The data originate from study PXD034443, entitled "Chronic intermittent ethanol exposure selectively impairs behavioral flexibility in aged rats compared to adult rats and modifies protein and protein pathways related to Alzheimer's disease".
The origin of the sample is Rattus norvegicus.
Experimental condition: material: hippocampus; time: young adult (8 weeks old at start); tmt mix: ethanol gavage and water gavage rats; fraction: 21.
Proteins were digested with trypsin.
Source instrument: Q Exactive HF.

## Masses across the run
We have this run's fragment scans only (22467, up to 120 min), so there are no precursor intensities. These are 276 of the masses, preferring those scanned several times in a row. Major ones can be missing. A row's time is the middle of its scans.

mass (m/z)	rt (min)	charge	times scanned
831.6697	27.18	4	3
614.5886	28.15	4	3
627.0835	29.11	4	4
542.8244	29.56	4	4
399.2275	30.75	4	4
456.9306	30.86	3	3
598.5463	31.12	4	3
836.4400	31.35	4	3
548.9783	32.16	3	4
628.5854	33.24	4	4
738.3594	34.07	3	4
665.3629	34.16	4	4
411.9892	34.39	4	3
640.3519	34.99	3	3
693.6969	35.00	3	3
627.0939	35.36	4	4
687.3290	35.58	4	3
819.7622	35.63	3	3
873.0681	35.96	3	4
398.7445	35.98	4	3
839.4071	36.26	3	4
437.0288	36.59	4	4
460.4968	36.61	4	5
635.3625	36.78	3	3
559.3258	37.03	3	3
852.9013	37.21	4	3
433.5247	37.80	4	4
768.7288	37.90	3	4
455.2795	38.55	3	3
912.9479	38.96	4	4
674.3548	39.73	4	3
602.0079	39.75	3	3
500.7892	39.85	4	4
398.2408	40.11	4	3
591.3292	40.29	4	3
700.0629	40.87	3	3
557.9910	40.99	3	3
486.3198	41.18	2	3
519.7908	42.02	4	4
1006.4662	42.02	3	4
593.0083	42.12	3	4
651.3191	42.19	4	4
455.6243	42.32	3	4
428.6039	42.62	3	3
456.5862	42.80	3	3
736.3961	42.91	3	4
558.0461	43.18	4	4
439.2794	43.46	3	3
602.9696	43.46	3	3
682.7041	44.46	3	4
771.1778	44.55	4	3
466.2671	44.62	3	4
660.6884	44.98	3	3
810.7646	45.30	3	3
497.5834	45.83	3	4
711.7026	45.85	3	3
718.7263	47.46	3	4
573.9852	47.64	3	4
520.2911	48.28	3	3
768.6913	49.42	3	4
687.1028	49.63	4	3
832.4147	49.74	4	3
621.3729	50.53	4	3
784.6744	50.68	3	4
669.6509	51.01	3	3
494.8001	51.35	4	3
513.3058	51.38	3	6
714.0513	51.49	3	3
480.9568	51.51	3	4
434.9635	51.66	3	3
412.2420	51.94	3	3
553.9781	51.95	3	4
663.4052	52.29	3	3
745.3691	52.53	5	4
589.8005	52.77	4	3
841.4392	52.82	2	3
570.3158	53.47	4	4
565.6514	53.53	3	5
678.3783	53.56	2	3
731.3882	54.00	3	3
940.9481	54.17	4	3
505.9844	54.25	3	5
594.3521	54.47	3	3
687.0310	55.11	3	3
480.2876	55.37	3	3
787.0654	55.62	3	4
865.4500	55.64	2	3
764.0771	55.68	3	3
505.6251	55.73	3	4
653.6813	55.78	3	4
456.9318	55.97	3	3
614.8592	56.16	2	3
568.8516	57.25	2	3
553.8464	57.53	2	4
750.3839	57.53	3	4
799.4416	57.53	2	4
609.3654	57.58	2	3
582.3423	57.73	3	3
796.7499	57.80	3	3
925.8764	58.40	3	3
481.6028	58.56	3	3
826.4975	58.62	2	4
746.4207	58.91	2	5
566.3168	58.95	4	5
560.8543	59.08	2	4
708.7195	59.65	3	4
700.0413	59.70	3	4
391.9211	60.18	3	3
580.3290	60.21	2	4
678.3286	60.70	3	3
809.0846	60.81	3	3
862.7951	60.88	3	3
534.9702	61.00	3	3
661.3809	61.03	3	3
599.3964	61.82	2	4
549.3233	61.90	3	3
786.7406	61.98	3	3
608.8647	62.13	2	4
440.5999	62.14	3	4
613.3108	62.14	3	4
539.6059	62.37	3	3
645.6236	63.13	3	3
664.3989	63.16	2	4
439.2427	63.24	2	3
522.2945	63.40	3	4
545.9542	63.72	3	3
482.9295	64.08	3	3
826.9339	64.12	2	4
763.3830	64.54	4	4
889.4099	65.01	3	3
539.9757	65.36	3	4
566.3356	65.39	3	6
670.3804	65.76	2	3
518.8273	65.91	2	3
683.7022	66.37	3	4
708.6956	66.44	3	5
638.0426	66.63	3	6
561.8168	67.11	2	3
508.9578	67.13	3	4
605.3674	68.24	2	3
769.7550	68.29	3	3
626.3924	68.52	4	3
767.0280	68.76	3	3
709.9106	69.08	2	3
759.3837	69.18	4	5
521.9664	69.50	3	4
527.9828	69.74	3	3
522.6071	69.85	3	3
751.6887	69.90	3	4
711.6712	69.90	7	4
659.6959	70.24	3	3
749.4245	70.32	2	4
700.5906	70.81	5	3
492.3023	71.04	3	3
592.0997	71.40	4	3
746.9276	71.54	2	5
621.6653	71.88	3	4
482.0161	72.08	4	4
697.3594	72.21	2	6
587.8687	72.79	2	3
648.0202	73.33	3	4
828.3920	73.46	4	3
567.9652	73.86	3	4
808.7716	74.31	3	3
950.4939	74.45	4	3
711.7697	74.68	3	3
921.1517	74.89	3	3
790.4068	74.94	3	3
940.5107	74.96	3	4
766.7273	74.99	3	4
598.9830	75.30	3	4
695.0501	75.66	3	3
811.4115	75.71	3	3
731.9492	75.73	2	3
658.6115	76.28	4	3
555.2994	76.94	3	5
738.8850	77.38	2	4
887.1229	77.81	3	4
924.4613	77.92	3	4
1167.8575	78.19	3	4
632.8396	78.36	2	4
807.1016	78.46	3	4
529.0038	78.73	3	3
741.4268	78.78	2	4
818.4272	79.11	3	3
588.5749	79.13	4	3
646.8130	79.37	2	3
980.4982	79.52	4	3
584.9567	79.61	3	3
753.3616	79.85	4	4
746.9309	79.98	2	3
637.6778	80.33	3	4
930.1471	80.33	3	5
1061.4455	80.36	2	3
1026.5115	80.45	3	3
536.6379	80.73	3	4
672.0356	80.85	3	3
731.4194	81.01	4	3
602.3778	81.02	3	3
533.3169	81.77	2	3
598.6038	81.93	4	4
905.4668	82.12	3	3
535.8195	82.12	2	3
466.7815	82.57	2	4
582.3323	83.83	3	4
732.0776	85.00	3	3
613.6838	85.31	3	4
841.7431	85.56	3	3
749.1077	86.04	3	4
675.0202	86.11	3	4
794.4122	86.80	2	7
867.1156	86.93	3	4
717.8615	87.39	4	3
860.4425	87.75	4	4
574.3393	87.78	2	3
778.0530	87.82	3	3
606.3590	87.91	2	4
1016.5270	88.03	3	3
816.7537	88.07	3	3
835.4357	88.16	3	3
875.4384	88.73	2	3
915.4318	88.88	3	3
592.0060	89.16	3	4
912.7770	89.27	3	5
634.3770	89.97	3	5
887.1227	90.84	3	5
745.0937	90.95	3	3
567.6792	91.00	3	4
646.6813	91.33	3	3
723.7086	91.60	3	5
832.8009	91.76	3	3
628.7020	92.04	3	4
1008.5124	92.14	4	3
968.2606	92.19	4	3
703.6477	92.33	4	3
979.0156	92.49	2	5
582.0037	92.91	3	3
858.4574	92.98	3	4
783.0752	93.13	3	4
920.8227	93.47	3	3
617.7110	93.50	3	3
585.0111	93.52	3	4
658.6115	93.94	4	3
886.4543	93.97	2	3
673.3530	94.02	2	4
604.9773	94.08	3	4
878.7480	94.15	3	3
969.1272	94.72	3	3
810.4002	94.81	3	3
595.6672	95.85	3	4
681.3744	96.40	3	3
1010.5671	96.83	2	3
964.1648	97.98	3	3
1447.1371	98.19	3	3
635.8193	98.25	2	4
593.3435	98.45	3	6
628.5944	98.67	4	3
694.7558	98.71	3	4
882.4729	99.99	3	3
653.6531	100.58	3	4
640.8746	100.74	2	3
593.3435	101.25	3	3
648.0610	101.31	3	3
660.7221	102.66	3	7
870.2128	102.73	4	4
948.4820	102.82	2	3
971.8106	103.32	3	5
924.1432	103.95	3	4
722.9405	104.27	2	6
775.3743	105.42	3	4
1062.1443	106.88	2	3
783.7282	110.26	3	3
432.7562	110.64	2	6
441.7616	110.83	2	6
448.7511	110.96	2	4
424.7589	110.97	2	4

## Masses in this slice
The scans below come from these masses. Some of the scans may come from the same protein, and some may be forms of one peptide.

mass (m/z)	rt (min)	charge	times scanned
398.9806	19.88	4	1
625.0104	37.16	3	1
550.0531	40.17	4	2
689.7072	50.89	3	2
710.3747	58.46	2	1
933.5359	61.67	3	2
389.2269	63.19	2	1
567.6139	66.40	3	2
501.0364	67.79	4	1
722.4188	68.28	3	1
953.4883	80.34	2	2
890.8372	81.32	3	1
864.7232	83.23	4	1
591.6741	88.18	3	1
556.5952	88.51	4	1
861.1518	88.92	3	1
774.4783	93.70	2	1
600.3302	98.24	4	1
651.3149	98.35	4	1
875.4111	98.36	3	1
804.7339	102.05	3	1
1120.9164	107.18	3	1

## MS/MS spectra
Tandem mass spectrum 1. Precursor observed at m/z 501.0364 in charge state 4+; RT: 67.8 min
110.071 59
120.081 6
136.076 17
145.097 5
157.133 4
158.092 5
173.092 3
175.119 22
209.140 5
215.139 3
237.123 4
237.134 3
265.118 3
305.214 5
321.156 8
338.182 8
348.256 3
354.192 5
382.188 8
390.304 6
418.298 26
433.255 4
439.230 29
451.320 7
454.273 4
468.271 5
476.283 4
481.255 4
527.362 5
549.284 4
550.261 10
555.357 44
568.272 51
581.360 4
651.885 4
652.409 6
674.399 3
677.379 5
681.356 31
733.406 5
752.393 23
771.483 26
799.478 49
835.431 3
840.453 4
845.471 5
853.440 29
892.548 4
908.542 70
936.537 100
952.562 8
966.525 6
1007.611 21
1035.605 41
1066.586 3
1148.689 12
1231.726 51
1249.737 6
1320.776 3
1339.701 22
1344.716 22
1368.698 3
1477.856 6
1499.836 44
Suggested sequence: (tmtpro)-IHPFHVLTALETYR
Match probability: 99%
Annotation:
| m/z | ion |
|---|---|
| 110.071 | Imm-H |
| 120.081 | Imm-F |
| 136.076 | Imm-Y |
| 145.097 | int(TA-CO) |
| 158.092 | y1-NH3+ |
| 173.092 | int(TA) |
| 175.119 | y1+ |
| 209.140 | int(HV-CO) |
| 215.139 | int(LT) |
| 237.123 | int(TY-CO) |
| 237.134 | int(HV) |
| 265.118 | int(TY) |
| 305.214 | whole tag |
| 321.156 | y2-NH3+ |
| 338.182 | y2+ |
| 382.188 | int(HPF) |
| 390.304 | a1+ |
| 418.298 | b1+ |
| 439.230 | y3+ |
| 481.255 | int(PFHV) |
| 527.362 | a2+ |
| 550.261 | y4-H2O+ |
| 555.357 | b2+ |
| 568.272 | y4+ |
| 651.885 | b9-H2O++ |
| 652.409 | b3+ |
| 681.356 | y5+ |
| 752.393 | y6+ |
| 771.483 | a4+ |
| 799.478 | b4+ |
| 835.431 | y7-H2O+ |
| 853.440 | y7+ |
| 908.542 | a5+ |
| 936.537 | b5+ |
| 966.525 | y8+ |
| 1007.611 | a6+ |
| 1035.605 | b6+ |
| 1148.689 | b7+ |
| 1231.726 | b8-H2O+ |
| 1249.737 | b8+ |
| 1320.776 | b9+ |

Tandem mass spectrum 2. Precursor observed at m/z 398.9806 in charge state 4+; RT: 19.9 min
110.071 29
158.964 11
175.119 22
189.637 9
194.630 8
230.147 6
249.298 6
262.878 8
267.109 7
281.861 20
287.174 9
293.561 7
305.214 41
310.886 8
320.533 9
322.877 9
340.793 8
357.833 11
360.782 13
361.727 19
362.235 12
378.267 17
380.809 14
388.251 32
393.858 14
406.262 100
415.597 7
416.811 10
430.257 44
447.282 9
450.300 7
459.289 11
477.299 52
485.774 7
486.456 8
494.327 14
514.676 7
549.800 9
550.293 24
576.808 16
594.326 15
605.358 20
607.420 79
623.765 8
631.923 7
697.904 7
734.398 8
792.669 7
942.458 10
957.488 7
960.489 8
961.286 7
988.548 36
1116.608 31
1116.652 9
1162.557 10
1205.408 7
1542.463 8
Suggested sequence: (tmtpro)-TAQEHDK(tmtpro)R
Match probability: 99%
Annotation:
| m/z | ion |
|---|---|
| 110.071 | Imm-H |
| 175.119 | y1+ |
| 267.109 | int(EH) |
| 287.174 | y4+++ |
| 305.214 | whole tag |
| 361.727 | y3++ |
| 378.267 | a1+ |
| 406.262 | b1+ |
| 430.257 | y4++ |
| 459.289 | b2-H2O+ |
| 477.299 | b2+ |
| 485.774 | y5-H2O++ |
| 549.800 | y6-H2O++ |
| 550.293 | y6-NH3++ |
| 594.326 | y7++ |
| 605.358 | b3+ |
| 607.420 | y2+ |
| 734.398 | b4+ |
| 988.548 | y5+ |
| 1116.608 | y6+ |

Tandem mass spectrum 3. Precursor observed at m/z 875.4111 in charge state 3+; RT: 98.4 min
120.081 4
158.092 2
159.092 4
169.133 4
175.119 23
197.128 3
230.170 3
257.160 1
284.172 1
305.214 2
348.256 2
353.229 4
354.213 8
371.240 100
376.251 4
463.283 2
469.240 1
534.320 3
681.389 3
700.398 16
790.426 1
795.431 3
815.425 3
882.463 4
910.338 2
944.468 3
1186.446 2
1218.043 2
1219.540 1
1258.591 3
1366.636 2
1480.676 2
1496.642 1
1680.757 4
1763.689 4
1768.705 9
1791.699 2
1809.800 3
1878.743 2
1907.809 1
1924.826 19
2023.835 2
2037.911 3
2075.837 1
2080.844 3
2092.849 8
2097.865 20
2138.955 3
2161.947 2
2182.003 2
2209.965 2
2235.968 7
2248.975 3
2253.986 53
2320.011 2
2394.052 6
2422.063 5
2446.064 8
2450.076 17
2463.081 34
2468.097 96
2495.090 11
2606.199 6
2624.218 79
Suggested sequence: (tmtpro)-ASAFNSWFENAEEDLTDPVR with a sodium ion in place of a proton (+21.982 Da) (unlocalised)
Match probability: 90%
Annotation:
| m/z | ion |
|---|---|
| 120.081 | Imm-F |
| 158.092 | y1-NH3+ |
| 159.092 | Imm-W |
| 169.133 | int(PV-CO) |
| 175.119 | y1+ |
| 197.128 | int(PV) |
| 257.160 | y2-NH3+ |
| 305.214 | whole tag |
| 348.256 | a1+ |
| 353.229 | y3-H2O+ |
| 354.213 | y3-NH3+ |
| 371.240 | y3+ |
| 376.251 | b1+ |
| 463.283 | b2+ |
| 469.240 | y4-NH3+ |
| 534.320 | b3+ |
| 681.389 | b4+ |
| 700.398 | y6+ |
| 795.431 | b5+ |
| 815.425 | y7+ |
| 882.463 | b6+ |
| 944.468 | y8+ |
| 1258.591 | y11+ |
| 1366.636 | b9+ |
| 1480.676 | b10+ |
| 1680.757 | b12+ |
| 1809.800 | b13+ |
| 1907.809 | b14-NH3+ |
| 1924.826 | b14+ |
| 2037.911 | b15+ |
| 2138.955 | b16+ |
| 2161.947 | y18+ |
| 2235.968 | b17-H2O+ |
| 2248.975 | y19+ |
| 2253.986 | b17+ |
| 2624.218 | prec+ |

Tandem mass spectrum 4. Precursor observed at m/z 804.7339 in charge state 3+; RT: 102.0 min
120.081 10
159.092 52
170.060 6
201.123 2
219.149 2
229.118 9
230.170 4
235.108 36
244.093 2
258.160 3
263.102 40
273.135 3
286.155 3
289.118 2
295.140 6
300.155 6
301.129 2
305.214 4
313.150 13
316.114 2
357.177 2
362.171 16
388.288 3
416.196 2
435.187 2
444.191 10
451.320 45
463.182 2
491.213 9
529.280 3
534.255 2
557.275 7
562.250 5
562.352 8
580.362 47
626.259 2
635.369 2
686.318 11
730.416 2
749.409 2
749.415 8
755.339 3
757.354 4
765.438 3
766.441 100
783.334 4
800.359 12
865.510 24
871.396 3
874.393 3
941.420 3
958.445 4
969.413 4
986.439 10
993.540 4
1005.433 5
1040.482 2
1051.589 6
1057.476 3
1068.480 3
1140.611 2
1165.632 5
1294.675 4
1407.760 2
Suggested sequence: DFVEAPSQMLENWVWEK(tmtpro)
Match probability: 99%
Annotation:
| m/z | ion |
|---|---|
| 120.081 | Imm-F |
| 159.092 | Imm-W |
| 201.123 | int(VE-CO) |
| 229.118 | int(VE) |
| 235.108 | a2+ |
| 244.093 | int(EN) |
| 258.160 | int(WV-CO) |
| 263.102 | b2+ |
| 273.135 | int(NW-CO) |
| 286.155 | int(WV) |
| 295.140 | int(PSQ-H2O) |
| 300.155 | int(VEA) |
| 301.129 | int(NW) |
| 305.214 | whole tag |
| 313.150 | int(PSQ) |
| 357.177 | int(LEN) |
| 362.171 | b3+ |
| 444.191 | int(PSQM) |
| 451.320 | y1+ |
| 491.213 | b4+ |
| 534.255 | a5+ |
| 557.275 | int(PSQML) |
| 562.250 | b5+ |
| 562.352 | y2-H2O+ |
| 580.362 | y2+ |
| 686.318 | int(PSQMLE) |
| 749.415 | y3-NH3+ |
| 766.441 | y3+ |
| 865.510 | y4+ |
| 874.393 | b8+ |
| 1005.433 | b9+ |
| 1051.589 | y5+ |
| 1165.632 | y6+ |
| 1294.675 | y7+ |
| 1407.760 | y8+ |

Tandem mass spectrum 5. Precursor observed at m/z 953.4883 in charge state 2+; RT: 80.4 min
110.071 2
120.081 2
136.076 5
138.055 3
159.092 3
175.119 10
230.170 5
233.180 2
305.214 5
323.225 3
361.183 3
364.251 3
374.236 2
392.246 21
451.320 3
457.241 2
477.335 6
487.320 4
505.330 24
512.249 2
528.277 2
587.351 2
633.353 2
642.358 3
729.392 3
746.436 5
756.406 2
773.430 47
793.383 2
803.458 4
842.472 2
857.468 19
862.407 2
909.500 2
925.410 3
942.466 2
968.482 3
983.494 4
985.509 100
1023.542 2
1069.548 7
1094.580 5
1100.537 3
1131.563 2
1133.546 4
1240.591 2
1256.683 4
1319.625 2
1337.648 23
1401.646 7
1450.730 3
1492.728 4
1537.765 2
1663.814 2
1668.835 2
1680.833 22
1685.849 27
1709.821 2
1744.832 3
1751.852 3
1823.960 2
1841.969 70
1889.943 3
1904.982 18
Suggested sequence: (tmtpro)-SLPGM(ox)DPDWLIGER
Match probability: 70%
Lower-ranked matches: (tmtpro)-SLP(ox)GMDPDWLIGER, probability 25%
The site of the modification is ambiguous.
Annotation under the best match:
| m/z | ion |
|---|---|
| 159.092 | Imm-W |
| 175.119 | y1+ |
| 305.214 | whole tag |
| 361.183 | y3+ |
| 364.251 | a1+ |
| 392.246 | b1+ |
| 457.241 | y4-NH3+ |
| 477.335 | a2+ |
| 487.320 | b2-H2O+ |
| 505.330 | b2+ |
| 512.249 | int(PDWL) |
| 528.277 | int(DWLI) |
| 587.351 | y5+ |
| 756.406 | y6-NH3+ |
| 773.430 | y6+ |
| 857.468 | b6-CH4SO+ |
| 968.482 | y8-NH3+ |
| 985.509 | y8+ |
| 1069.548 | b8-CH4SO+ |
| 1100.537 | y9+ |
| 1133.546 | b8+ |
| 1240.591 | y11-CH4SO+ |
| 1319.625 | b9+ |
| 1337.648 | y12-CH4SO+ |
| 1401.646 | y12+ |
| 1450.730 | y13-CH4SO+ |

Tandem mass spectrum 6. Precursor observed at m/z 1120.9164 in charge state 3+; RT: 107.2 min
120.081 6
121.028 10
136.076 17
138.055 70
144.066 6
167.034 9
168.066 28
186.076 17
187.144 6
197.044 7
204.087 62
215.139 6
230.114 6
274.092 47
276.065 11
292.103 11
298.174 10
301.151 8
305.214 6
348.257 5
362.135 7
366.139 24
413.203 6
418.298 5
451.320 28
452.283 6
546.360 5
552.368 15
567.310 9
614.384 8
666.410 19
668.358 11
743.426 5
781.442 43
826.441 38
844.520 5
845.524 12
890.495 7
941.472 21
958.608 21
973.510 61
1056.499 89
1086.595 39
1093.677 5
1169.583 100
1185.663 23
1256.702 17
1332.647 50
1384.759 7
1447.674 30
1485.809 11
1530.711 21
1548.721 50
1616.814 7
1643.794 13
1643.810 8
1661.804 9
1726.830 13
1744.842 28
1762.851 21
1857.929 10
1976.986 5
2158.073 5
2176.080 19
Suggested sequence: (tmtpro)-FDTLC(cam)DLYDTLTITQAVIFC(cam)NTK(tmtpro)
Match probability: 99%
Annotation:
| m/z | ion |
|---|---|
| 120.081 | Imm-F |
| 136.076 | Imm-Y |
| 187.144 | int(TL-CO) |
| 215.139 | int(TL) |
| 230.114 | int(TQ) |
| 276.065 | int(C(cam)D) |
| 301.151 | int(TQA) |
| 305.214 | whole tag |
| 451.320 | y1+ |
| 452.283 | b1+ |
| 552.368 | y2+ |
| 567.310 | b2+ |
| 666.410 | y3+ |
| 668.358 | b3+ |
| 781.442 | b4+ |
| 826.441 | y4+ |
| 941.472 | b5+ |
| 973.510 | y5+ |
| 1056.499 | b6+ |
| 1086.595 | y6+ |
| 1169.583 | b7+ |
| 1185.663 | y7+ |
| 1256.702 | y8+ |
| 1332.647 | b8+ |
| 1384.759 | y9+ |
| 1447.674 | b9+ |
| 1485.809 | y10+ |
| 1530.711 | b10-H2O+ |
| 1548.721 | b10+ |
| 1643.794 | b11-H2O+ |
| 1661.804 | b11+ |
| 1744.842 | b12-H2O+ |
| 1762.851 | b12+ |
| 1857.929 | b13-H2O+ |
| 1976.986 | b14+ |
| 2158.073 | b16-H2O+ |
| 2176.080 | b16+ |

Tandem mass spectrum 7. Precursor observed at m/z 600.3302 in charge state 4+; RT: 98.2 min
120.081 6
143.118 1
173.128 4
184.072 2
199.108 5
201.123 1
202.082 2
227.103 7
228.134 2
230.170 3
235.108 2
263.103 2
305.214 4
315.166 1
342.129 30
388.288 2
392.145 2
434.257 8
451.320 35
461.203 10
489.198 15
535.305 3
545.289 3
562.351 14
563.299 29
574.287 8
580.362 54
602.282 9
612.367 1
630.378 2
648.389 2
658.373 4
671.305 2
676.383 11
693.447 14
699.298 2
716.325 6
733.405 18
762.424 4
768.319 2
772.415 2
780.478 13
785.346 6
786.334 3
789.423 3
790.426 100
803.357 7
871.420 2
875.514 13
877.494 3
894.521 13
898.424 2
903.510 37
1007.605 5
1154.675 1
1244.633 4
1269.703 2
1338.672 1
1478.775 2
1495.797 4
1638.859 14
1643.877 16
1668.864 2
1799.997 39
Suggested sequence: (tmtpro)-EELGGLPEDFLNSLEK(tmtpro)
Match probability: 99%
Annotation:
| m/z | ion |
|---|---|
| 120.081 | Imm-F |
| 173.128 | int(SL-CO) |
| 184.072 | int(NS-H2O) |
| 199.108 | int(PE-CO) |
| 201.123 | int(SL) |
| 202.082 | int(NS) |
| 227.103 | int(PE) |
| 228.134 | int(LN) |
| 235.108 | int(DF-CO) |
| 263.103 | int(DF) |
| 305.214 | whole tag |
| 315.166 | int(LNS) |
| 342.129 | int(PED) |
| 392.145 | int(EDF) |
| 434.257 | b1+ |
| 451.320 | y1+ |
| 489.198 | int(PEDF) |
| 535.305 | a2+ |
| 545.289 | b2-H2O+ |
| 562.351 | y2-H2O+ |
| 563.299 | b2+ |
| 580.362 | y2+ |
| 602.282 | int(PEDFL) |
| 648.389 | a3+ |
| 658.373 | b3-H2O+ |
| 676.383 | b3+ |
| 693.447 | y3+ |
| 716.325 | int(PEDFLN) |
| 733.405 | b4+ |
| 772.415 | b5-H2O+ |
| 780.478 | y4+ |
| 790.426 | b5+ |
| 875.514 | a6+ |
| 877.494 | y5-NH3+ |
| 894.521 | y5+ |
| 903.510 | b6+ |
| 1007.605 | y6+ |
| 1154.675 | y7+ |
| 1244.633 | b9+ |
| 1269.703 | y8+ |
| 1478.775 | y10-NH3+ |
| 1495.797 | y10+ |

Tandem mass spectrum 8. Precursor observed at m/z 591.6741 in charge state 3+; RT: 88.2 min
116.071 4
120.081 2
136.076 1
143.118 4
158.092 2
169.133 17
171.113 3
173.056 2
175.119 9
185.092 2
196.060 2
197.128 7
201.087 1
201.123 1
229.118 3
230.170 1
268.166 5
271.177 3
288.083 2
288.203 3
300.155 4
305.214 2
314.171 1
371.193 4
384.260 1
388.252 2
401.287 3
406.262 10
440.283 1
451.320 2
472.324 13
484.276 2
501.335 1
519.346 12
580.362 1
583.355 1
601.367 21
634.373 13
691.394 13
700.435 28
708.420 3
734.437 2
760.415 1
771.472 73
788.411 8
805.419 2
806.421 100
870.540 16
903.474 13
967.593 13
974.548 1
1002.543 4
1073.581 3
Suggested sequence: (tmtpro)-TLDGDPVAVEALLR
Match probability: 99%
Annotation:
| m/z | ion |
|---|---|
| 143.118 | int(VA-CO) |
| 158.092 | y1-NH3+ |
| 169.133 | int(PV-CO) |
| 171.113 | int(VA) |
| 173.056 | int(DG) |
| 175.119 | y1+ |
| 197.128 | int(PV) |
| 201.087 | int(EA) |
| 201.123 | int(LD-CO) |
| 229.118 | int(LD) |
| 268.166 | int(PVA) |
| 271.177 | y2-NH3+ |
| 288.083 | int(DGD) |
| 288.203 | y2+ |
| 300.155 | int(AVE) |
| 305.214 | whole tag |
| 314.171 | int(EAL) |
| 371.193 | int(AVEA) |
| 384.260 | y3-NH3+ |
| 401.287 | y3+ |
| 406.262 | b1+ |
| 472.324 | y4+ |
| 501.335 | b2-H2O+ |
| 519.346 | b2+ |
| 583.355 | y5-H2O+ |
| 601.367 | y5+ |
| 634.373 | b3+ |
| 691.394 | b4+ |
| 700.435 | y6+ |
| 771.472 | y7+ |
| 788.411 | b5-H2O+ |
| 806.421 | b5+ |
| 870.540 | y8+ |
| 903.474 | b6+ |
| 967.593 | y9+ |
| 974.548 | a7+ |
| 1002.543 | b7+ |
| 1073.581 | b8+ |

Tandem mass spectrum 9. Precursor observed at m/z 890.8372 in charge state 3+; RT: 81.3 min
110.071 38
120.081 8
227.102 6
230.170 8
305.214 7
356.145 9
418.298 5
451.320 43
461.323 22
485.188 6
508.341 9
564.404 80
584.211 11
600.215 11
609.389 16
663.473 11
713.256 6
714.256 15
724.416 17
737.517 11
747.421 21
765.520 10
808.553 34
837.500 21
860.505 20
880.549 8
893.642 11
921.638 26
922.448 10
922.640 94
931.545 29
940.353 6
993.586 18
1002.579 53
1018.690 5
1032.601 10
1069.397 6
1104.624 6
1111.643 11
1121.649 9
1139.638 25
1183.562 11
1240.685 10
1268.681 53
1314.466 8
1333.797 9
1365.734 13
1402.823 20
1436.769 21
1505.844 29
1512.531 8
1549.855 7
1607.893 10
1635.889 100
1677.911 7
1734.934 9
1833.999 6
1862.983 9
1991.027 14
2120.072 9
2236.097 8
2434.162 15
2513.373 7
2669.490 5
Suggested sequence: (tmtpro)-LEAELAAHEPAIQGVLDTGK(tmtpro)
Match probability: 99%
Annotation:
| m/z | ion |
|---|---|
| 110.071 | Imm-H |
| 227.102 | int(EP) |
| 305.214 | whole tag |
| 418.298 | b1+ |
| 451.320 | y1+ |
| 508.341 | y2+ |
| 609.389 | y3+ |
| 724.416 | y4+ |
| 747.421 | b4+ |
| 837.500 | y5+ |
| 860.505 | b5+ |
| 931.545 | b6+ |
| 993.586 | y7+ |
| 1002.579 | b7+ |
| 1104.624 | y8-NH3+ |
| 1111.643 | a8+ |
| 1121.649 | y8+ |
| 1139.638 | b8+ |
| 1240.685 | a9+ |
| 1268.681 | b9+ |
| 1365.734 | b10+ |
| 1402.823 | y11+ |
| 1436.769 | b11+ |
| 1549.855 | b12+ |
| 1677.911 | b13+ |
| 1734.934 | b14+ |
| 1833.999 | b15+ |

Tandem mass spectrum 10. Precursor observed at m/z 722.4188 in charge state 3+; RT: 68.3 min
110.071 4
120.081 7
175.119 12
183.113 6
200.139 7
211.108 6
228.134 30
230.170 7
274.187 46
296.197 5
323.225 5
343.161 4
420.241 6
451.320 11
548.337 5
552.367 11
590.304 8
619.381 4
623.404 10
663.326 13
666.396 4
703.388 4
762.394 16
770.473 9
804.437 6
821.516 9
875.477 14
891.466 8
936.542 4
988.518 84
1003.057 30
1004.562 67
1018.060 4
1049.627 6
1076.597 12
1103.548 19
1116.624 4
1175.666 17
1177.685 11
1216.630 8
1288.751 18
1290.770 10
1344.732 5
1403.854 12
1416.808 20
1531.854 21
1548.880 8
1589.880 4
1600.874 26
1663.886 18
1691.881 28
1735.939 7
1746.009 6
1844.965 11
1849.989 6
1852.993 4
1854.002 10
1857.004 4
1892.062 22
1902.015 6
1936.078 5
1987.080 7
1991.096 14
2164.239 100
Suggested sequence: (tmtpro)-DNEVLLQIDK(tmtpro)DVR
Match probability: 99%
Annotation:
| m/z | ion |
|---|---|
| 175.119 | y1+ |
| 274.187 | y2+ |
| 343.161 | int(NEV) |
| 420.241 | b1+ |
| 663.326 | b3+ |
| 762.394 | b4+ |
| 821.516 | y4+ |
| 875.477 | b5+ |
| 936.542 | y5+ |
| 1049.627 | y6+ |
| 1116.624 | b7+ |
| 1177.685 | y7+ |
| 1290.770 | y8+ |
| 1344.732 | b9+ |
| 1403.854 | y9+ |
| 1746.009 | y12+ |
| 1892.062 | b11+ |

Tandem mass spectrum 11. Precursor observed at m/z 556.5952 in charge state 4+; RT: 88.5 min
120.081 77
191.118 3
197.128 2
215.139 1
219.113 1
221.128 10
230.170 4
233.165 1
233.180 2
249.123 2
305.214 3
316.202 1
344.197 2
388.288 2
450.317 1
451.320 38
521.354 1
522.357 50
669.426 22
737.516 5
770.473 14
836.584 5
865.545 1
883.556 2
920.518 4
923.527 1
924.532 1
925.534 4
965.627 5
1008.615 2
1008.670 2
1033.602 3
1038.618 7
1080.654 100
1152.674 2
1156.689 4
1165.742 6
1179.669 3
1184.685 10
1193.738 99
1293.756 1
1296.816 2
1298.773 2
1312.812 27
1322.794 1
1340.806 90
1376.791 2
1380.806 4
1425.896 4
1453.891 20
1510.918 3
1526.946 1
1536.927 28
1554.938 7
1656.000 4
Suggested sequence: (tmtpro)-K(tmtpro)VEDLFLTFAK(tmtpro)
Match probability: 99%
Annotation:
| m/z | ion |
|---|---|
| 120.081 | Imm-F |
| 191.118 | int(FA-CO) |
| 197.128 | int(LT-H2O) |
| 215.139 | int(LT) |
| 219.113 | int(FA) |
| 221.128 | int(TF-CO) |
| 249.123 | int(TF) |
| 305.214 | whole tag |
| 451.320 | y1+ |
| 522.357 | y2+ |
| 669.426 | y3+ |
| 737.516 | b1+ |
| 770.473 | y4+ |
| 836.584 | b2+ |
| 865.545 | y5-H2O+ |
| 883.556 | y5+ |
| 965.627 | b3+ |
| 1080.654 | b4+ |
| 1165.742 | a5+ |
| 1193.738 | b5+ |
| 1312.812 | a6+ |
| 1322.794 | b6-H2O+ |
| 1340.806 | b6+ |
| 1425.896 | a7+ |
| 1453.891 | b7+ |
| 1526.946 | a8+ |
| 1536.927 | b8-H2O+ |
| 1554.938 | b8+ |

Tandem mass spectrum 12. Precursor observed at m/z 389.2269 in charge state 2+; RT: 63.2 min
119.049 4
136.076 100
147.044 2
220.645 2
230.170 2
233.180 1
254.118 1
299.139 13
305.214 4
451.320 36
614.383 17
Suggested sequence: no reliable match

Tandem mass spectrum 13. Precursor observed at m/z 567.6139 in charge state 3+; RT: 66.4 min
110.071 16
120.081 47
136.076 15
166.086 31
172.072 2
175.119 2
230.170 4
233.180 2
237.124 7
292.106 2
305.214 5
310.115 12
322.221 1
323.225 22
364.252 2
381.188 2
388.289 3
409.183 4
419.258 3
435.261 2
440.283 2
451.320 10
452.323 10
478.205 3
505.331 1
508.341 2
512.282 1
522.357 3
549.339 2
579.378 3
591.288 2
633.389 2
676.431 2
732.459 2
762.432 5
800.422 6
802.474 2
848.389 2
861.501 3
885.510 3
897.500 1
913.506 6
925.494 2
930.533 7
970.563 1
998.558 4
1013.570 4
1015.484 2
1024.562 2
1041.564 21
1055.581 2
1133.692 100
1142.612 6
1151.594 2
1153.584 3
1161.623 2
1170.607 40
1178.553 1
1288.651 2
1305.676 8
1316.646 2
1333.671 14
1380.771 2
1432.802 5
Suggested sequence: (tmtpro)-DGHVSLQEYMAF
Match probability: 99%
Annotation:
| m/z | ion |
|---|---|
| 110.071 | Imm-H |
| 120.081 | Imm-F |
| 136.076 | Imm-Y |
| 166.086 | y1+ |
| 237.124 | y2+ |
| 305.214 | whole tag |
| 381.188 | int(GHVS) |
| 512.282 | b7-H2O++ |
| 800.422 | b5+ |
| 885.510 | a6+ |
| 913.506 | b6+ |
| 1013.570 | a7+ |
| 1041.564 | b7+ |
| 1142.612 | a8+ |
| 1153.584 | b8-NH3+ |
| 1170.607 | b8+ |
| 1305.676 | a9+ |
| 1316.646 | b9-NH3+ |
| 1333.671 | b9+ |

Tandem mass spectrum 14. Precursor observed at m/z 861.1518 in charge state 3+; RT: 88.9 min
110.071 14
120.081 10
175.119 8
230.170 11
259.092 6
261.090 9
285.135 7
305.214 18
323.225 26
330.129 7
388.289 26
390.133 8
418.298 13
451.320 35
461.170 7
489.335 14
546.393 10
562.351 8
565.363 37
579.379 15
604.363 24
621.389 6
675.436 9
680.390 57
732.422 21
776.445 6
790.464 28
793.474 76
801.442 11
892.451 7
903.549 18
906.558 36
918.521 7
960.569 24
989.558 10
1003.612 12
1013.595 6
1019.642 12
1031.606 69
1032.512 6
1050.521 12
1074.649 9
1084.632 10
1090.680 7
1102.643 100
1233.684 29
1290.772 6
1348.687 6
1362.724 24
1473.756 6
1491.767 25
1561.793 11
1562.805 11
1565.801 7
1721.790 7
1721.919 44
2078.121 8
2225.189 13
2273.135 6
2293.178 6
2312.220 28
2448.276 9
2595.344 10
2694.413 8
Suggested sequence: K(tmtpro)IEDLGAAMEEALILDNK(tmtpro)
Match probability: 99%
Annotation:
| m/z | ion |
|---|---|
| 259.092 | int(EE) |
| 261.090 | int(ME) |
| 305.214 | whole tag |
| 330.129 | int(EEA) |
| 390.133 | int(MEE) |
| 451.320 | y1+ |
| 461.170 | int(AMEE) |
| 546.393 | b2+ |
| 565.363 | y2+ |
| 675.436 | b3+ |
| 680.390 | y3+ |
| 776.445 | y4-NH3+ |
| 790.464 | b4+ |
| 793.474 | y4+ |
| 903.549 | b5+ |
| 906.558 | y5+ |
| 960.569 | b6+ |
| 1003.612 | a7+ |
| 1013.595 | b7-H2O+ |
| 1019.642 | y6+ |
| 1031.606 | b7+ |
| 1074.649 | a8+ |
| 1084.632 | b8-H2O+ |
| 1090.680 | y7+ |
| 1102.643 | b8+ |
| 1233.684 | b9+ |
| 1362.724 | b10+ |
| 1473.756 | b11-H2O+ |
| 1491.767 | b11+ |
| 1562.805 | b12+ |

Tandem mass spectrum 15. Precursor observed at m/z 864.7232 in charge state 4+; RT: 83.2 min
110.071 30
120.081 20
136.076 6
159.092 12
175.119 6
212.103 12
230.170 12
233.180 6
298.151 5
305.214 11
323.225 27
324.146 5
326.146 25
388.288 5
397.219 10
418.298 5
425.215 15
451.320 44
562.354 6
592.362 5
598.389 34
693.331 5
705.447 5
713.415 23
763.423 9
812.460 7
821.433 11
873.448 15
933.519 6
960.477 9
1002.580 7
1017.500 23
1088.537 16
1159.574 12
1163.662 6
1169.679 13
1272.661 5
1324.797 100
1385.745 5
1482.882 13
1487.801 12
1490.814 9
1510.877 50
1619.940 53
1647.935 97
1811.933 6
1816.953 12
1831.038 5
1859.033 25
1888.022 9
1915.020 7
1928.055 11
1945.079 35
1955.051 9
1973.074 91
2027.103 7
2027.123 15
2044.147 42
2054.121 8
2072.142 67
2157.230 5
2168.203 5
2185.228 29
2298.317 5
Suggested sequence: no reliable match

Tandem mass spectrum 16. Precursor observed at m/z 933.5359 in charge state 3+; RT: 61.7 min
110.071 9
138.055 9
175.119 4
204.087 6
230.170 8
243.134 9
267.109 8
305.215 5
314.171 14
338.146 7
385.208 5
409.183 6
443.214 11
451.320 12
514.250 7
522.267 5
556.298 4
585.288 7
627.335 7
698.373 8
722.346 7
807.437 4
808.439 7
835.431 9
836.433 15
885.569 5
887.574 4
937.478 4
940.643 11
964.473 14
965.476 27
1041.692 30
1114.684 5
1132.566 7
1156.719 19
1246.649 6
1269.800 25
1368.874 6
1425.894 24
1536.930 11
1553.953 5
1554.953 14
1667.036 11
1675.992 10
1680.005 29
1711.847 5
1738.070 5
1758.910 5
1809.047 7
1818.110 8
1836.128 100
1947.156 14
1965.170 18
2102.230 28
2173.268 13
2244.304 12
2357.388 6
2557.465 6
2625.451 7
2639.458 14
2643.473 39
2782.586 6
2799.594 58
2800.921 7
Suggested sequence: LEAELAAHEPAIQGVLDTGK(tmtpro)K(tmtpro)
Match probability: 99%
Annotation:
| m/z | ion |
|---|---|
| 110.071 | Imm-H |
| 243.134 | b2+ |
| 305.215 | whole tag |
| 314.171 | b3+ |
| 338.146 | int(AHE) |
| 385.208 | int(AELA) |
| 409.183 | int(AAHE) |
| 443.214 | b4+ |
| 451.320 | y1+ |
| 522.267 | b10-H2O++ |
| 556.298 | b5+ |
| 627.335 | b6+ |
| 698.373 | b7+ |
| 807.437 | a8+ |
| 835.431 | b8+ |
| 940.643 | y3+ |
| 964.473 | b9+ |
| 1041.692 | y4+ |
| 1132.566 | b11+ |
| 1156.719 | y5+ |
| 1269.800 | y6+ |
| 1368.874 | y7+ |
| 1425.894 | y8+ |
| 1536.930 | y9-NH3+ |
| 1553.953 | y9+ |
| 1667.036 | y10+ |
| 1738.070 | y11+ |
| 1818.110 | y12-NH3+ |
| 1947.156 | y13-NH3+ |

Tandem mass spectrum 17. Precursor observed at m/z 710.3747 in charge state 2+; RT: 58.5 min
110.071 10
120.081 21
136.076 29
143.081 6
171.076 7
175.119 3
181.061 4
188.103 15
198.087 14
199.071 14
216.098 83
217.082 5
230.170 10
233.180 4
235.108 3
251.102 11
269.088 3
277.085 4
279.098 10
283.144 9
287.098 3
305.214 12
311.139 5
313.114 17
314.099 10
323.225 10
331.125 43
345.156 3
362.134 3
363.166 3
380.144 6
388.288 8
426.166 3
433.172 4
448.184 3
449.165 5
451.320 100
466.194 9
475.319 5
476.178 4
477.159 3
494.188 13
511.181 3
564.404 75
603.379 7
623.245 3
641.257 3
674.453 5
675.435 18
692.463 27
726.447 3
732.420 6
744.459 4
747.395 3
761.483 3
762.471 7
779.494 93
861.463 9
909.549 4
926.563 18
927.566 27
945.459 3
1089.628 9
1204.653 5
Suggested sequence: NTDYFSQLK(tmtpro)
Match probability: 99%
Annotation:
| m/z | ion |
|---|---|
| 120.081 | Imm-F |
| 136.076 | Imm-Y |
| 188.103 | a2+ |
| 198.087 | b2-H2O+ |
| 199.071 | b2-NH3+ |
| 216.098 | b2+ |
| 217.082 | int(TD) |
| 235.108 | int(FS) |
| 251.102 | int(DY-CO) |
| 279.098 | int(DY) |
| 283.144 | int(YF-CO) |
| 305.214 | whole tag |
| 311.139 | int(YF) |
| 313.114 | b3-H2O+ |
| 314.099 | b3-NH3+ |
| 331.125 | b3+ |
| 345.156 | int(FSQ-H2O) |
| 362.134 | int(TDY-H2O) |
| 363.166 | int(FSQ) |
| 380.144 | int(TDY) |
| 426.166 | int(DYF) |
| 451.320 | y1+ |
| 466.194 | a4+ |
| 476.178 | b4-H2O+ |
| 477.159 | b4-NH3+ |
| 494.188 | b4+ |
| 564.404 | y2+ |
| 623.245 | b5-H2O+ |
| 641.257 | b5+ |
| 674.453 | y3-H2O+ |
| 675.435 | y3-NH3+ |
| 692.463 | y3+ |
| 761.483 | y4-H2O+ |
| 762.471 | y4-NH3+ |
| 779.494 | y4+ |
| 926.563 | y5+ |
| 1089.628 | y6+ |
| 1204.653 | y7+ |

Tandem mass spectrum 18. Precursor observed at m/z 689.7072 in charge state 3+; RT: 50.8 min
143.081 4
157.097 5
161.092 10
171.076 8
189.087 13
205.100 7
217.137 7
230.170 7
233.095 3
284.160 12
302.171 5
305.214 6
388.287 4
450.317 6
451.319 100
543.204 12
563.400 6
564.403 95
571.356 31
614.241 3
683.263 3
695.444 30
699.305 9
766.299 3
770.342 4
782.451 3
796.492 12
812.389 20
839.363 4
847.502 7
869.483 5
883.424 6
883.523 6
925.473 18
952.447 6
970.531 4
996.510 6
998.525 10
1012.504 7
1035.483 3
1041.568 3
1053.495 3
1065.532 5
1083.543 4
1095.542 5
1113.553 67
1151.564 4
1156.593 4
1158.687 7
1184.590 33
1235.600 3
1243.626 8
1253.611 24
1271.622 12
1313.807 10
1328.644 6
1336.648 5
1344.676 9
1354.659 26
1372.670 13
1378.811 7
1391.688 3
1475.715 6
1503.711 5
Suggested sequence: TSILRPGGSEDASTMLK(tmtpro)
Match probability: 99%
Annotation:
| m/z | ion |
|---|---|
| 161.092 | a2+ |
| 171.076 | b2-H2O+ |
| 189.087 | b2+ |
| 205.100 | int(TM-CO) |
| 233.095 | int(TM) |
| 284.160 | b3-H2O+ |
| 302.171 | b3+ |
| 305.214 | whole tag |
| 451.319 | y1+ |
| 543.204 | int(PGGSED) |
| 564.403 | y2+ |
| 571.356 | b5+ |
| 695.444 | y3+ |
| 782.451 | b8+ |
| 796.492 | y4+ |
| 869.483 | b9+ |
| 883.523 | y5+ |
| 970.531 | a10+ |
| 998.525 | b10+ |
| 1095.542 | b11-H2O+ |
| 1113.553 | b11+ |
| 1156.593 | a12+ |
| 1184.590 | b12+ |
| 1243.626 | a13+ |
| 1253.611 | b13-H2O+ |
| 1271.622 | b13+ |
| 1344.676 | a14+ |
| 1354.659 | b14-H2O+ |
| 1372.670 | b14+ |
| 1475.715 | a15+ |
| 1503.711 | b15+ |

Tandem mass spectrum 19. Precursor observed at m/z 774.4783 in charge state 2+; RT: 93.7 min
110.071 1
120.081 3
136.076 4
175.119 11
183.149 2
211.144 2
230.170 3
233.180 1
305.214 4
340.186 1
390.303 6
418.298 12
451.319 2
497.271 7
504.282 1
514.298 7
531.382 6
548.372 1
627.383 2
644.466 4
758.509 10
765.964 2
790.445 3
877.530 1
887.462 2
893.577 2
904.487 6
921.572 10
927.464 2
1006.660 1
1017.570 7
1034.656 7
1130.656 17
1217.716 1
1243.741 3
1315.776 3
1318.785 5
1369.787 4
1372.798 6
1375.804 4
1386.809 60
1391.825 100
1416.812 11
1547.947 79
Suggested sequence: (tmtpro)-ILLNYLPLER
Match probability: 99%
Annotation:
| m/z | ion |
|---|---|
| 136.076 | Imm-Y |
| 175.119 | y1+ |
| 305.214 | whole tag |
| 340.186 | int(PLE) |
| 390.303 | a1+ |
| 418.298 | b1+ |
| 497.271 | y4-NH3+ |
| 504.282 | int(LLNY) |
| 514.298 | y4+ |
| 531.382 | b2+ |
| 627.383 | y5+ |
| 644.466 | b3+ |
| 758.509 | b4+ |
| 765.964 | prec-NH3++ |
| 790.445 | y6+ |
| 887.462 | y7-NH3+ |
| 893.577 | a5+ |
| 904.487 | y7+ |
| 921.572 | b5+ |
| 1006.660 | a6+ |
| 1017.570 | y8+ |
| 1034.656 | b6+ |
| 1130.656 | y9+ |
| 1547.947 | prec+ |

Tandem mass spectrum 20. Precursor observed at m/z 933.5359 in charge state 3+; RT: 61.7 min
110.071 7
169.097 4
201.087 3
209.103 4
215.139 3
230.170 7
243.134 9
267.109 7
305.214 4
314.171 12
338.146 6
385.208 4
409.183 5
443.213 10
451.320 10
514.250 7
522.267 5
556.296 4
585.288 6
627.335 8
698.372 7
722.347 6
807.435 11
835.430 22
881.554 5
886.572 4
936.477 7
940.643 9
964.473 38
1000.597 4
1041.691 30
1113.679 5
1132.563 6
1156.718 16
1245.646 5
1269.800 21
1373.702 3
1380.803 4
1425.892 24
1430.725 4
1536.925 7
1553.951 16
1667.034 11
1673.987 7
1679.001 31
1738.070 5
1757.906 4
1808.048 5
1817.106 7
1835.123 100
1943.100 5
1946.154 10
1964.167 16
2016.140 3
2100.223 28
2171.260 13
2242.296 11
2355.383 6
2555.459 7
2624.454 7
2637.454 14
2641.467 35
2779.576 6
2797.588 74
Same precursor as scan 16 and at about the same time. The peaks in common include that scan's y3+, y4+, y5+, y6+, y8+, y9+, y10+ and y11+.
Suggested sequence: LEAELAAHEPAIQGVLDTGK(tmtpro)K(tmtpro)
Match probability: 99%
Annotation:
| m/z | ion |
|---|---|
| 110.071 | Imm-H |
| 169.097 | int(PA) |
| 201.087 | int(EA) |
| 209.103 | int(AH) |
| 215.139 | a2+ |
| 243.134 | b2+ |
| 267.109 | int(HE) |
| 305.214 | whole tag |
| 314.171 | b3+ |
| 338.146 | int(AHE) |
| 385.208 | int(AELA) |
| 409.183 | int(AAHE) |
| 443.213 | b4+ |
| 451.320 | y1+ |
| 556.296 | b5+ |
| 627.335 | b6+ |
| 698.372 | b7+ |
| 807.435 | a8+ |
| 835.430 | b8+ |
| 936.477 | a9+ |
| 940.643 | y3+ |
| 964.473 | b9+ |
| 1041.691 | y4+ |
| 1132.563 | b11+ |
| 1156.718 | y5+ |
| 1245.646 | b12+ |
| 1269.800 | y6+ |
| 1373.702 | b13+ |
| 1425.892 | y8+ |
| 1430.725 | b14+ |
| 1536.925 | y9-NH3+ |
| 1553.951 | y9+ |
| 1667.034 | y10+ |
| 1738.070 | y11+ |
| 1757.906 | b17+ |
| 1817.106 | y12-H2O+ |
| 1835.123 | y12+ |
| 1946.154 | y13-H2O+ |
| 1964.167 | y13+ |

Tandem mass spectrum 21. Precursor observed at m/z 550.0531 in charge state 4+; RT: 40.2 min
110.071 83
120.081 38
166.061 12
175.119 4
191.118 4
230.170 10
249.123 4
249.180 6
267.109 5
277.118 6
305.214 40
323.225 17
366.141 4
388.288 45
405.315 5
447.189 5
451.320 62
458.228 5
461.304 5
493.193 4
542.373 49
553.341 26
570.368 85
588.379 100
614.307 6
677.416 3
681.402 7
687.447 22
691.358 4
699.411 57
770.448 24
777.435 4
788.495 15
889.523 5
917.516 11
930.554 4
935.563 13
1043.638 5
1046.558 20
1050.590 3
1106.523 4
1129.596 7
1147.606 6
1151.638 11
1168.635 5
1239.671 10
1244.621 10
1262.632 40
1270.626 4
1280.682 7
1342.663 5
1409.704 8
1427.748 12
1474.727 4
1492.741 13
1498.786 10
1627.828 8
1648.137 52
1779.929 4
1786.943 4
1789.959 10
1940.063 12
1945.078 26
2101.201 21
Suggested sequence: K(tmtpro)HEAFETDFTVHK(tmtpro)
Match probability: 85%
Lower-ranked matches: (tmtpro)-KHEAFETDFTVHK(tmtpro), probability 15%
The site of the modification is ambiguous.
Annotation under the best match:
| m/z | ion |
|---|---|
| 110.071 | Imm-H |
| 120.081 | Imm-F |
| 249.123 | int(FT) |
| 267.109 | int(HE) |
| 277.118 | int(FE) |
| 305.214 | whole tag |
| 405.315 | a1+ |
| 451.320 | y1+ |
| 493.193 | int(FETD) |
| 542.373 | a2+ |
| 553.341 | b2-NH3+ |
| 570.368 | b2+ |
| 588.379 | y2+ |
| 681.402 | b3-H2O+ |
| 687.447 | y3+ |
| 699.411 | b3+ |
| 770.448 | b4+ |
| 788.495 | y4+ |
| 889.523 | a5+ |
| 917.516 | b5+ |
| 935.563 | y5+ |
| 1046.558 | b6+ |
| 1050.590 | y6+ |
| 1129.596 | b7-H2O+ |
| 1147.606 | b7+ |
| 1151.638 | y7+ |
| 1244.621 | b8-H2O+ |
| 1262.632 | b8+ |
| 1280.682 | y8+ |
| 1409.704 | b9+ |
| 1427.748 | y9+ |
| 1492.741 | b10-H2O+ |
| 1498.786 | y10+ |
| 1627.828 | y11+ |

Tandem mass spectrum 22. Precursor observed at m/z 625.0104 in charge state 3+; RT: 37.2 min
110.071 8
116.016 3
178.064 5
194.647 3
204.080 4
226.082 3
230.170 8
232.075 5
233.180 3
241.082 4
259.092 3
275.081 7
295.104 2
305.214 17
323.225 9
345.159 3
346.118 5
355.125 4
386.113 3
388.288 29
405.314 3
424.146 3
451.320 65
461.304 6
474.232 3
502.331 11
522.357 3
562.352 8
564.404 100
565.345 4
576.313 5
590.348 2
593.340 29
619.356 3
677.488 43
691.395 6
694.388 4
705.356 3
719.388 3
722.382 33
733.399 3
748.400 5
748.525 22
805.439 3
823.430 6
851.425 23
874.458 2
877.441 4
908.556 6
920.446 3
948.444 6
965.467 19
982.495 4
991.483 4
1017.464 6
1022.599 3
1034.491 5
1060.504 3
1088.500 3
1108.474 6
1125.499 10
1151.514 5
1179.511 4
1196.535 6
Suggested sequence: C(cam)K(tmtpro)EENC(cam)AILK(tmtpro)
Match probability: 99%
Annotation:
| m/z | ion |
|---|---|
| 204.080 | int(C(cam)A-CO) |
| 232.075 | int(C(cam)A) |
| 241.082 | int(EE-H2O) |
| 259.092 | int(EE) |
| 275.081 | int(NC(cam)) |
| 305.214 | whole tag |
| 345.159 | int(C(cam)AI) |
| 346.118 | int(NC(cam)A) |
| 451.320 | y1+ |
| 474.232 | b5-H2O++ |
| 562.352 | int(K(tmtpro)E) |
| 564.404 | y2+ |
| 565.345 | a2+ |
| 593.340 | b2+ |
| 677.488 | y3+ |
| 691.395 | int(K(tmtpro)EE) |
| 694.388 | a3+ |
| 705.356 | b3-NH3+ |
| 722.382 | b3+ |
| 748.525 | y4+ |
| 805.439 | int(K(tmtpro)EEN) |
| 823.430 | a4+ |
| 851.425 | b4+ |
| 908.556 | y5+ |
| 948.444 | b5-NH3+ |
| 965.467 | b5+ |
| 1022.599 | y6+ |
| 1108.474 | b6-NH3+ |
| 1125.499 | b6+ |
| 1179.511 | b7-NH3+ |
| 1196.535 | b7+ |

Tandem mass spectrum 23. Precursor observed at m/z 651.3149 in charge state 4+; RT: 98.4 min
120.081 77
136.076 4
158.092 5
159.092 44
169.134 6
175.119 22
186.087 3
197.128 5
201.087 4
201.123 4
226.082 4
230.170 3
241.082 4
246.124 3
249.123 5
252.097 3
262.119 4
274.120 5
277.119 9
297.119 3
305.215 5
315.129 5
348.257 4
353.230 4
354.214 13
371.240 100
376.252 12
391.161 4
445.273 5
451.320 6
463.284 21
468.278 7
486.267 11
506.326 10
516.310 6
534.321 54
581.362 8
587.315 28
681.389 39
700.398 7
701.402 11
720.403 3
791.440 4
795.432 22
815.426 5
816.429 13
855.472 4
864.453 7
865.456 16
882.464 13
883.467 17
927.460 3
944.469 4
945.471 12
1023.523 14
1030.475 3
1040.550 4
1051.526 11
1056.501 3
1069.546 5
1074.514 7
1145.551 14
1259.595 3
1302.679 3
Against scan 3, the neutral mass is about 21.98 Da lighter. Shared peaks include scan 3's b4+, b5+, b6+, y1+, y3+, y6+, y7+ and y8+.
Suggested sequence: (tmtpro)-ASAFNSWFENAEEDLTDPVR
Match probability: 99%
Annotation:
| m/z | ion |
|---|---|
| 120.081 | Imm-F |
| 158.092 | y1-NH3+ |
| 159.092 | Imm-W |
| 169.134 | int(PV-CO) |
| 175.119 | y1+ |
| 186.087 | int(NA) |
| 197.128 | int(PV) |
| 201.087 | int(AE) |
| 246.124 | int(SW-CO) |
| 249.123 | int(FE-CO) |
| 262.119 | int(FN) |
| 274.120 | int(SW) |
| 277.119 | int(FE) |
| 297.119 | int(ENA-H2O) |
| 305.215 | whole tag |
| 315.129 | int(ENA) |
| 348.257 | a1+ |
| 353.230 | y3-H2O+ |
| 354.214 | y3-NH3+ |
| 371.240 | y3+ |
| 376.252 | b1+ |
| 391.161 | int(FEN) |
| 445.273 | b2-H2O+ |
| 463.284 | b2+ |
| 486.267 | y4+ |
| 506.326 | a3+ |
| 516.310 | b3-H2O+ |
| 534.321 | b3+ |
| 587.315 | y5+ |
| 681.389 | b4+ |
| 700.398 | y6+ |
| 795.432 | b5+ |
| 815.426 | y7+ |
| 864.453 | b6-H2O+ |
| 882.464 | b6+ |
| 944.469 | y8+ |
| 1051.526 | b7-NH3+ |

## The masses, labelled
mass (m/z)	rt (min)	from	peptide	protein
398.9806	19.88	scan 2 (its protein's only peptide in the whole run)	(tmtpro)-TAQEHDK(tmtpro)R	Vta1 (rests on one peptide)
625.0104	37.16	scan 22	C(cam)K(tmtpro)EENC(cam)AILK(tmtpro)	Thop1
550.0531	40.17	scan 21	K(tmtpro)HEAFETDFTVHK(tmtpro) (site uncertain)	Sptan1
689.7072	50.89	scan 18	TSILRPGGSEDASTMLK(tmtpro)	Thop1
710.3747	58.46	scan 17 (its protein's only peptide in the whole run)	NTDYFSQLK(tmtpro)	Nt5c3a (rests on one peptide)
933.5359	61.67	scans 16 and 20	LEAELAAHEPAIQGVLDTGK(tmtpro)K(tmtpro)	Sptan1
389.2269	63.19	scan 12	unknown	-
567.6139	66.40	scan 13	(tmtpro)-DGHVSLQEYMAF	Sptan1
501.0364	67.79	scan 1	(tmtpro)-IHPFHVLTALETYR	Ro60
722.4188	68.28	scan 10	(tmtpro)-DNEVLLQIDK(tmtpro)DVR	Tbc1d13
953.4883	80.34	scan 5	(tmtpro)-SLPGM(ox)DPDWLIGER (site uncertain)	Sh3glb2
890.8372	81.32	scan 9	(tmtpro)-LEAELAAHEPAIQGVLDTGK(tmtpro)	Sptan1
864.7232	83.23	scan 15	unknown	-
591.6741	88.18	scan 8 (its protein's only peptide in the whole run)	(tmtpro)-TLDGDPVAVEALLR	Csad (rests on one peptide)
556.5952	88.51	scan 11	(tmtpro)-K(tmtpro)VEDLFLTFAK(tmtpro)	Sptan1
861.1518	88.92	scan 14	K(tmtpro)IEDLGAAMEEALILDNK(tmtpro)	Sptan1
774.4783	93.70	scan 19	(tmtpro)-ILLNYLPLER	Tbc1d13
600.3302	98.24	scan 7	(tmtpro)-EELGGLPEDFLNSLEK(tmtpro)	Thop1
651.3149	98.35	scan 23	(tmtpro)-ASAFNSWFENAEEDLTDPVR	Sptan1
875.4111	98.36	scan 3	(tmtpro)-ASAFNSWFENAEEDLTDPVR with a sodium ion in place of a proton (+21.982 Da) (unlocalised)	Sptan1
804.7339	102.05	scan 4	DFVEAPSQMLENWVWEK(tmtpro)	Thop1
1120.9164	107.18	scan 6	(tmtpro)-FDTLC(cam)DLYDTLTITQAVIFC(cam)NTK(tmtpro)	Eif4a3

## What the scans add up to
- Scans 3, 9, 11, 13, 14, 16, 20, 21 and 23: 7 peptides of Spectrin alpha chain, non-erythrocytic 1 (Sptan1, P16086). These scans cover residues 1809-1829, 1911-1923, 2088-2098, 2100-2119, 2264-2281 and 2383-2394 of its 2472 residues.
- Scans 4, 7, 18 and 22: 4 peptides of Thimet oligopeptidase (Thop1, P24155). These scans cover residues 194-209, 248-257, 499-515 and 643-659 of its 687 residues.
- Scans 10 and 19: 2 peptides of TBC1 domain family, member 13 (Tbc1d13, A0ABK0LAM5). These scans cover residues 108-117 and 177-189 of its 461 residues.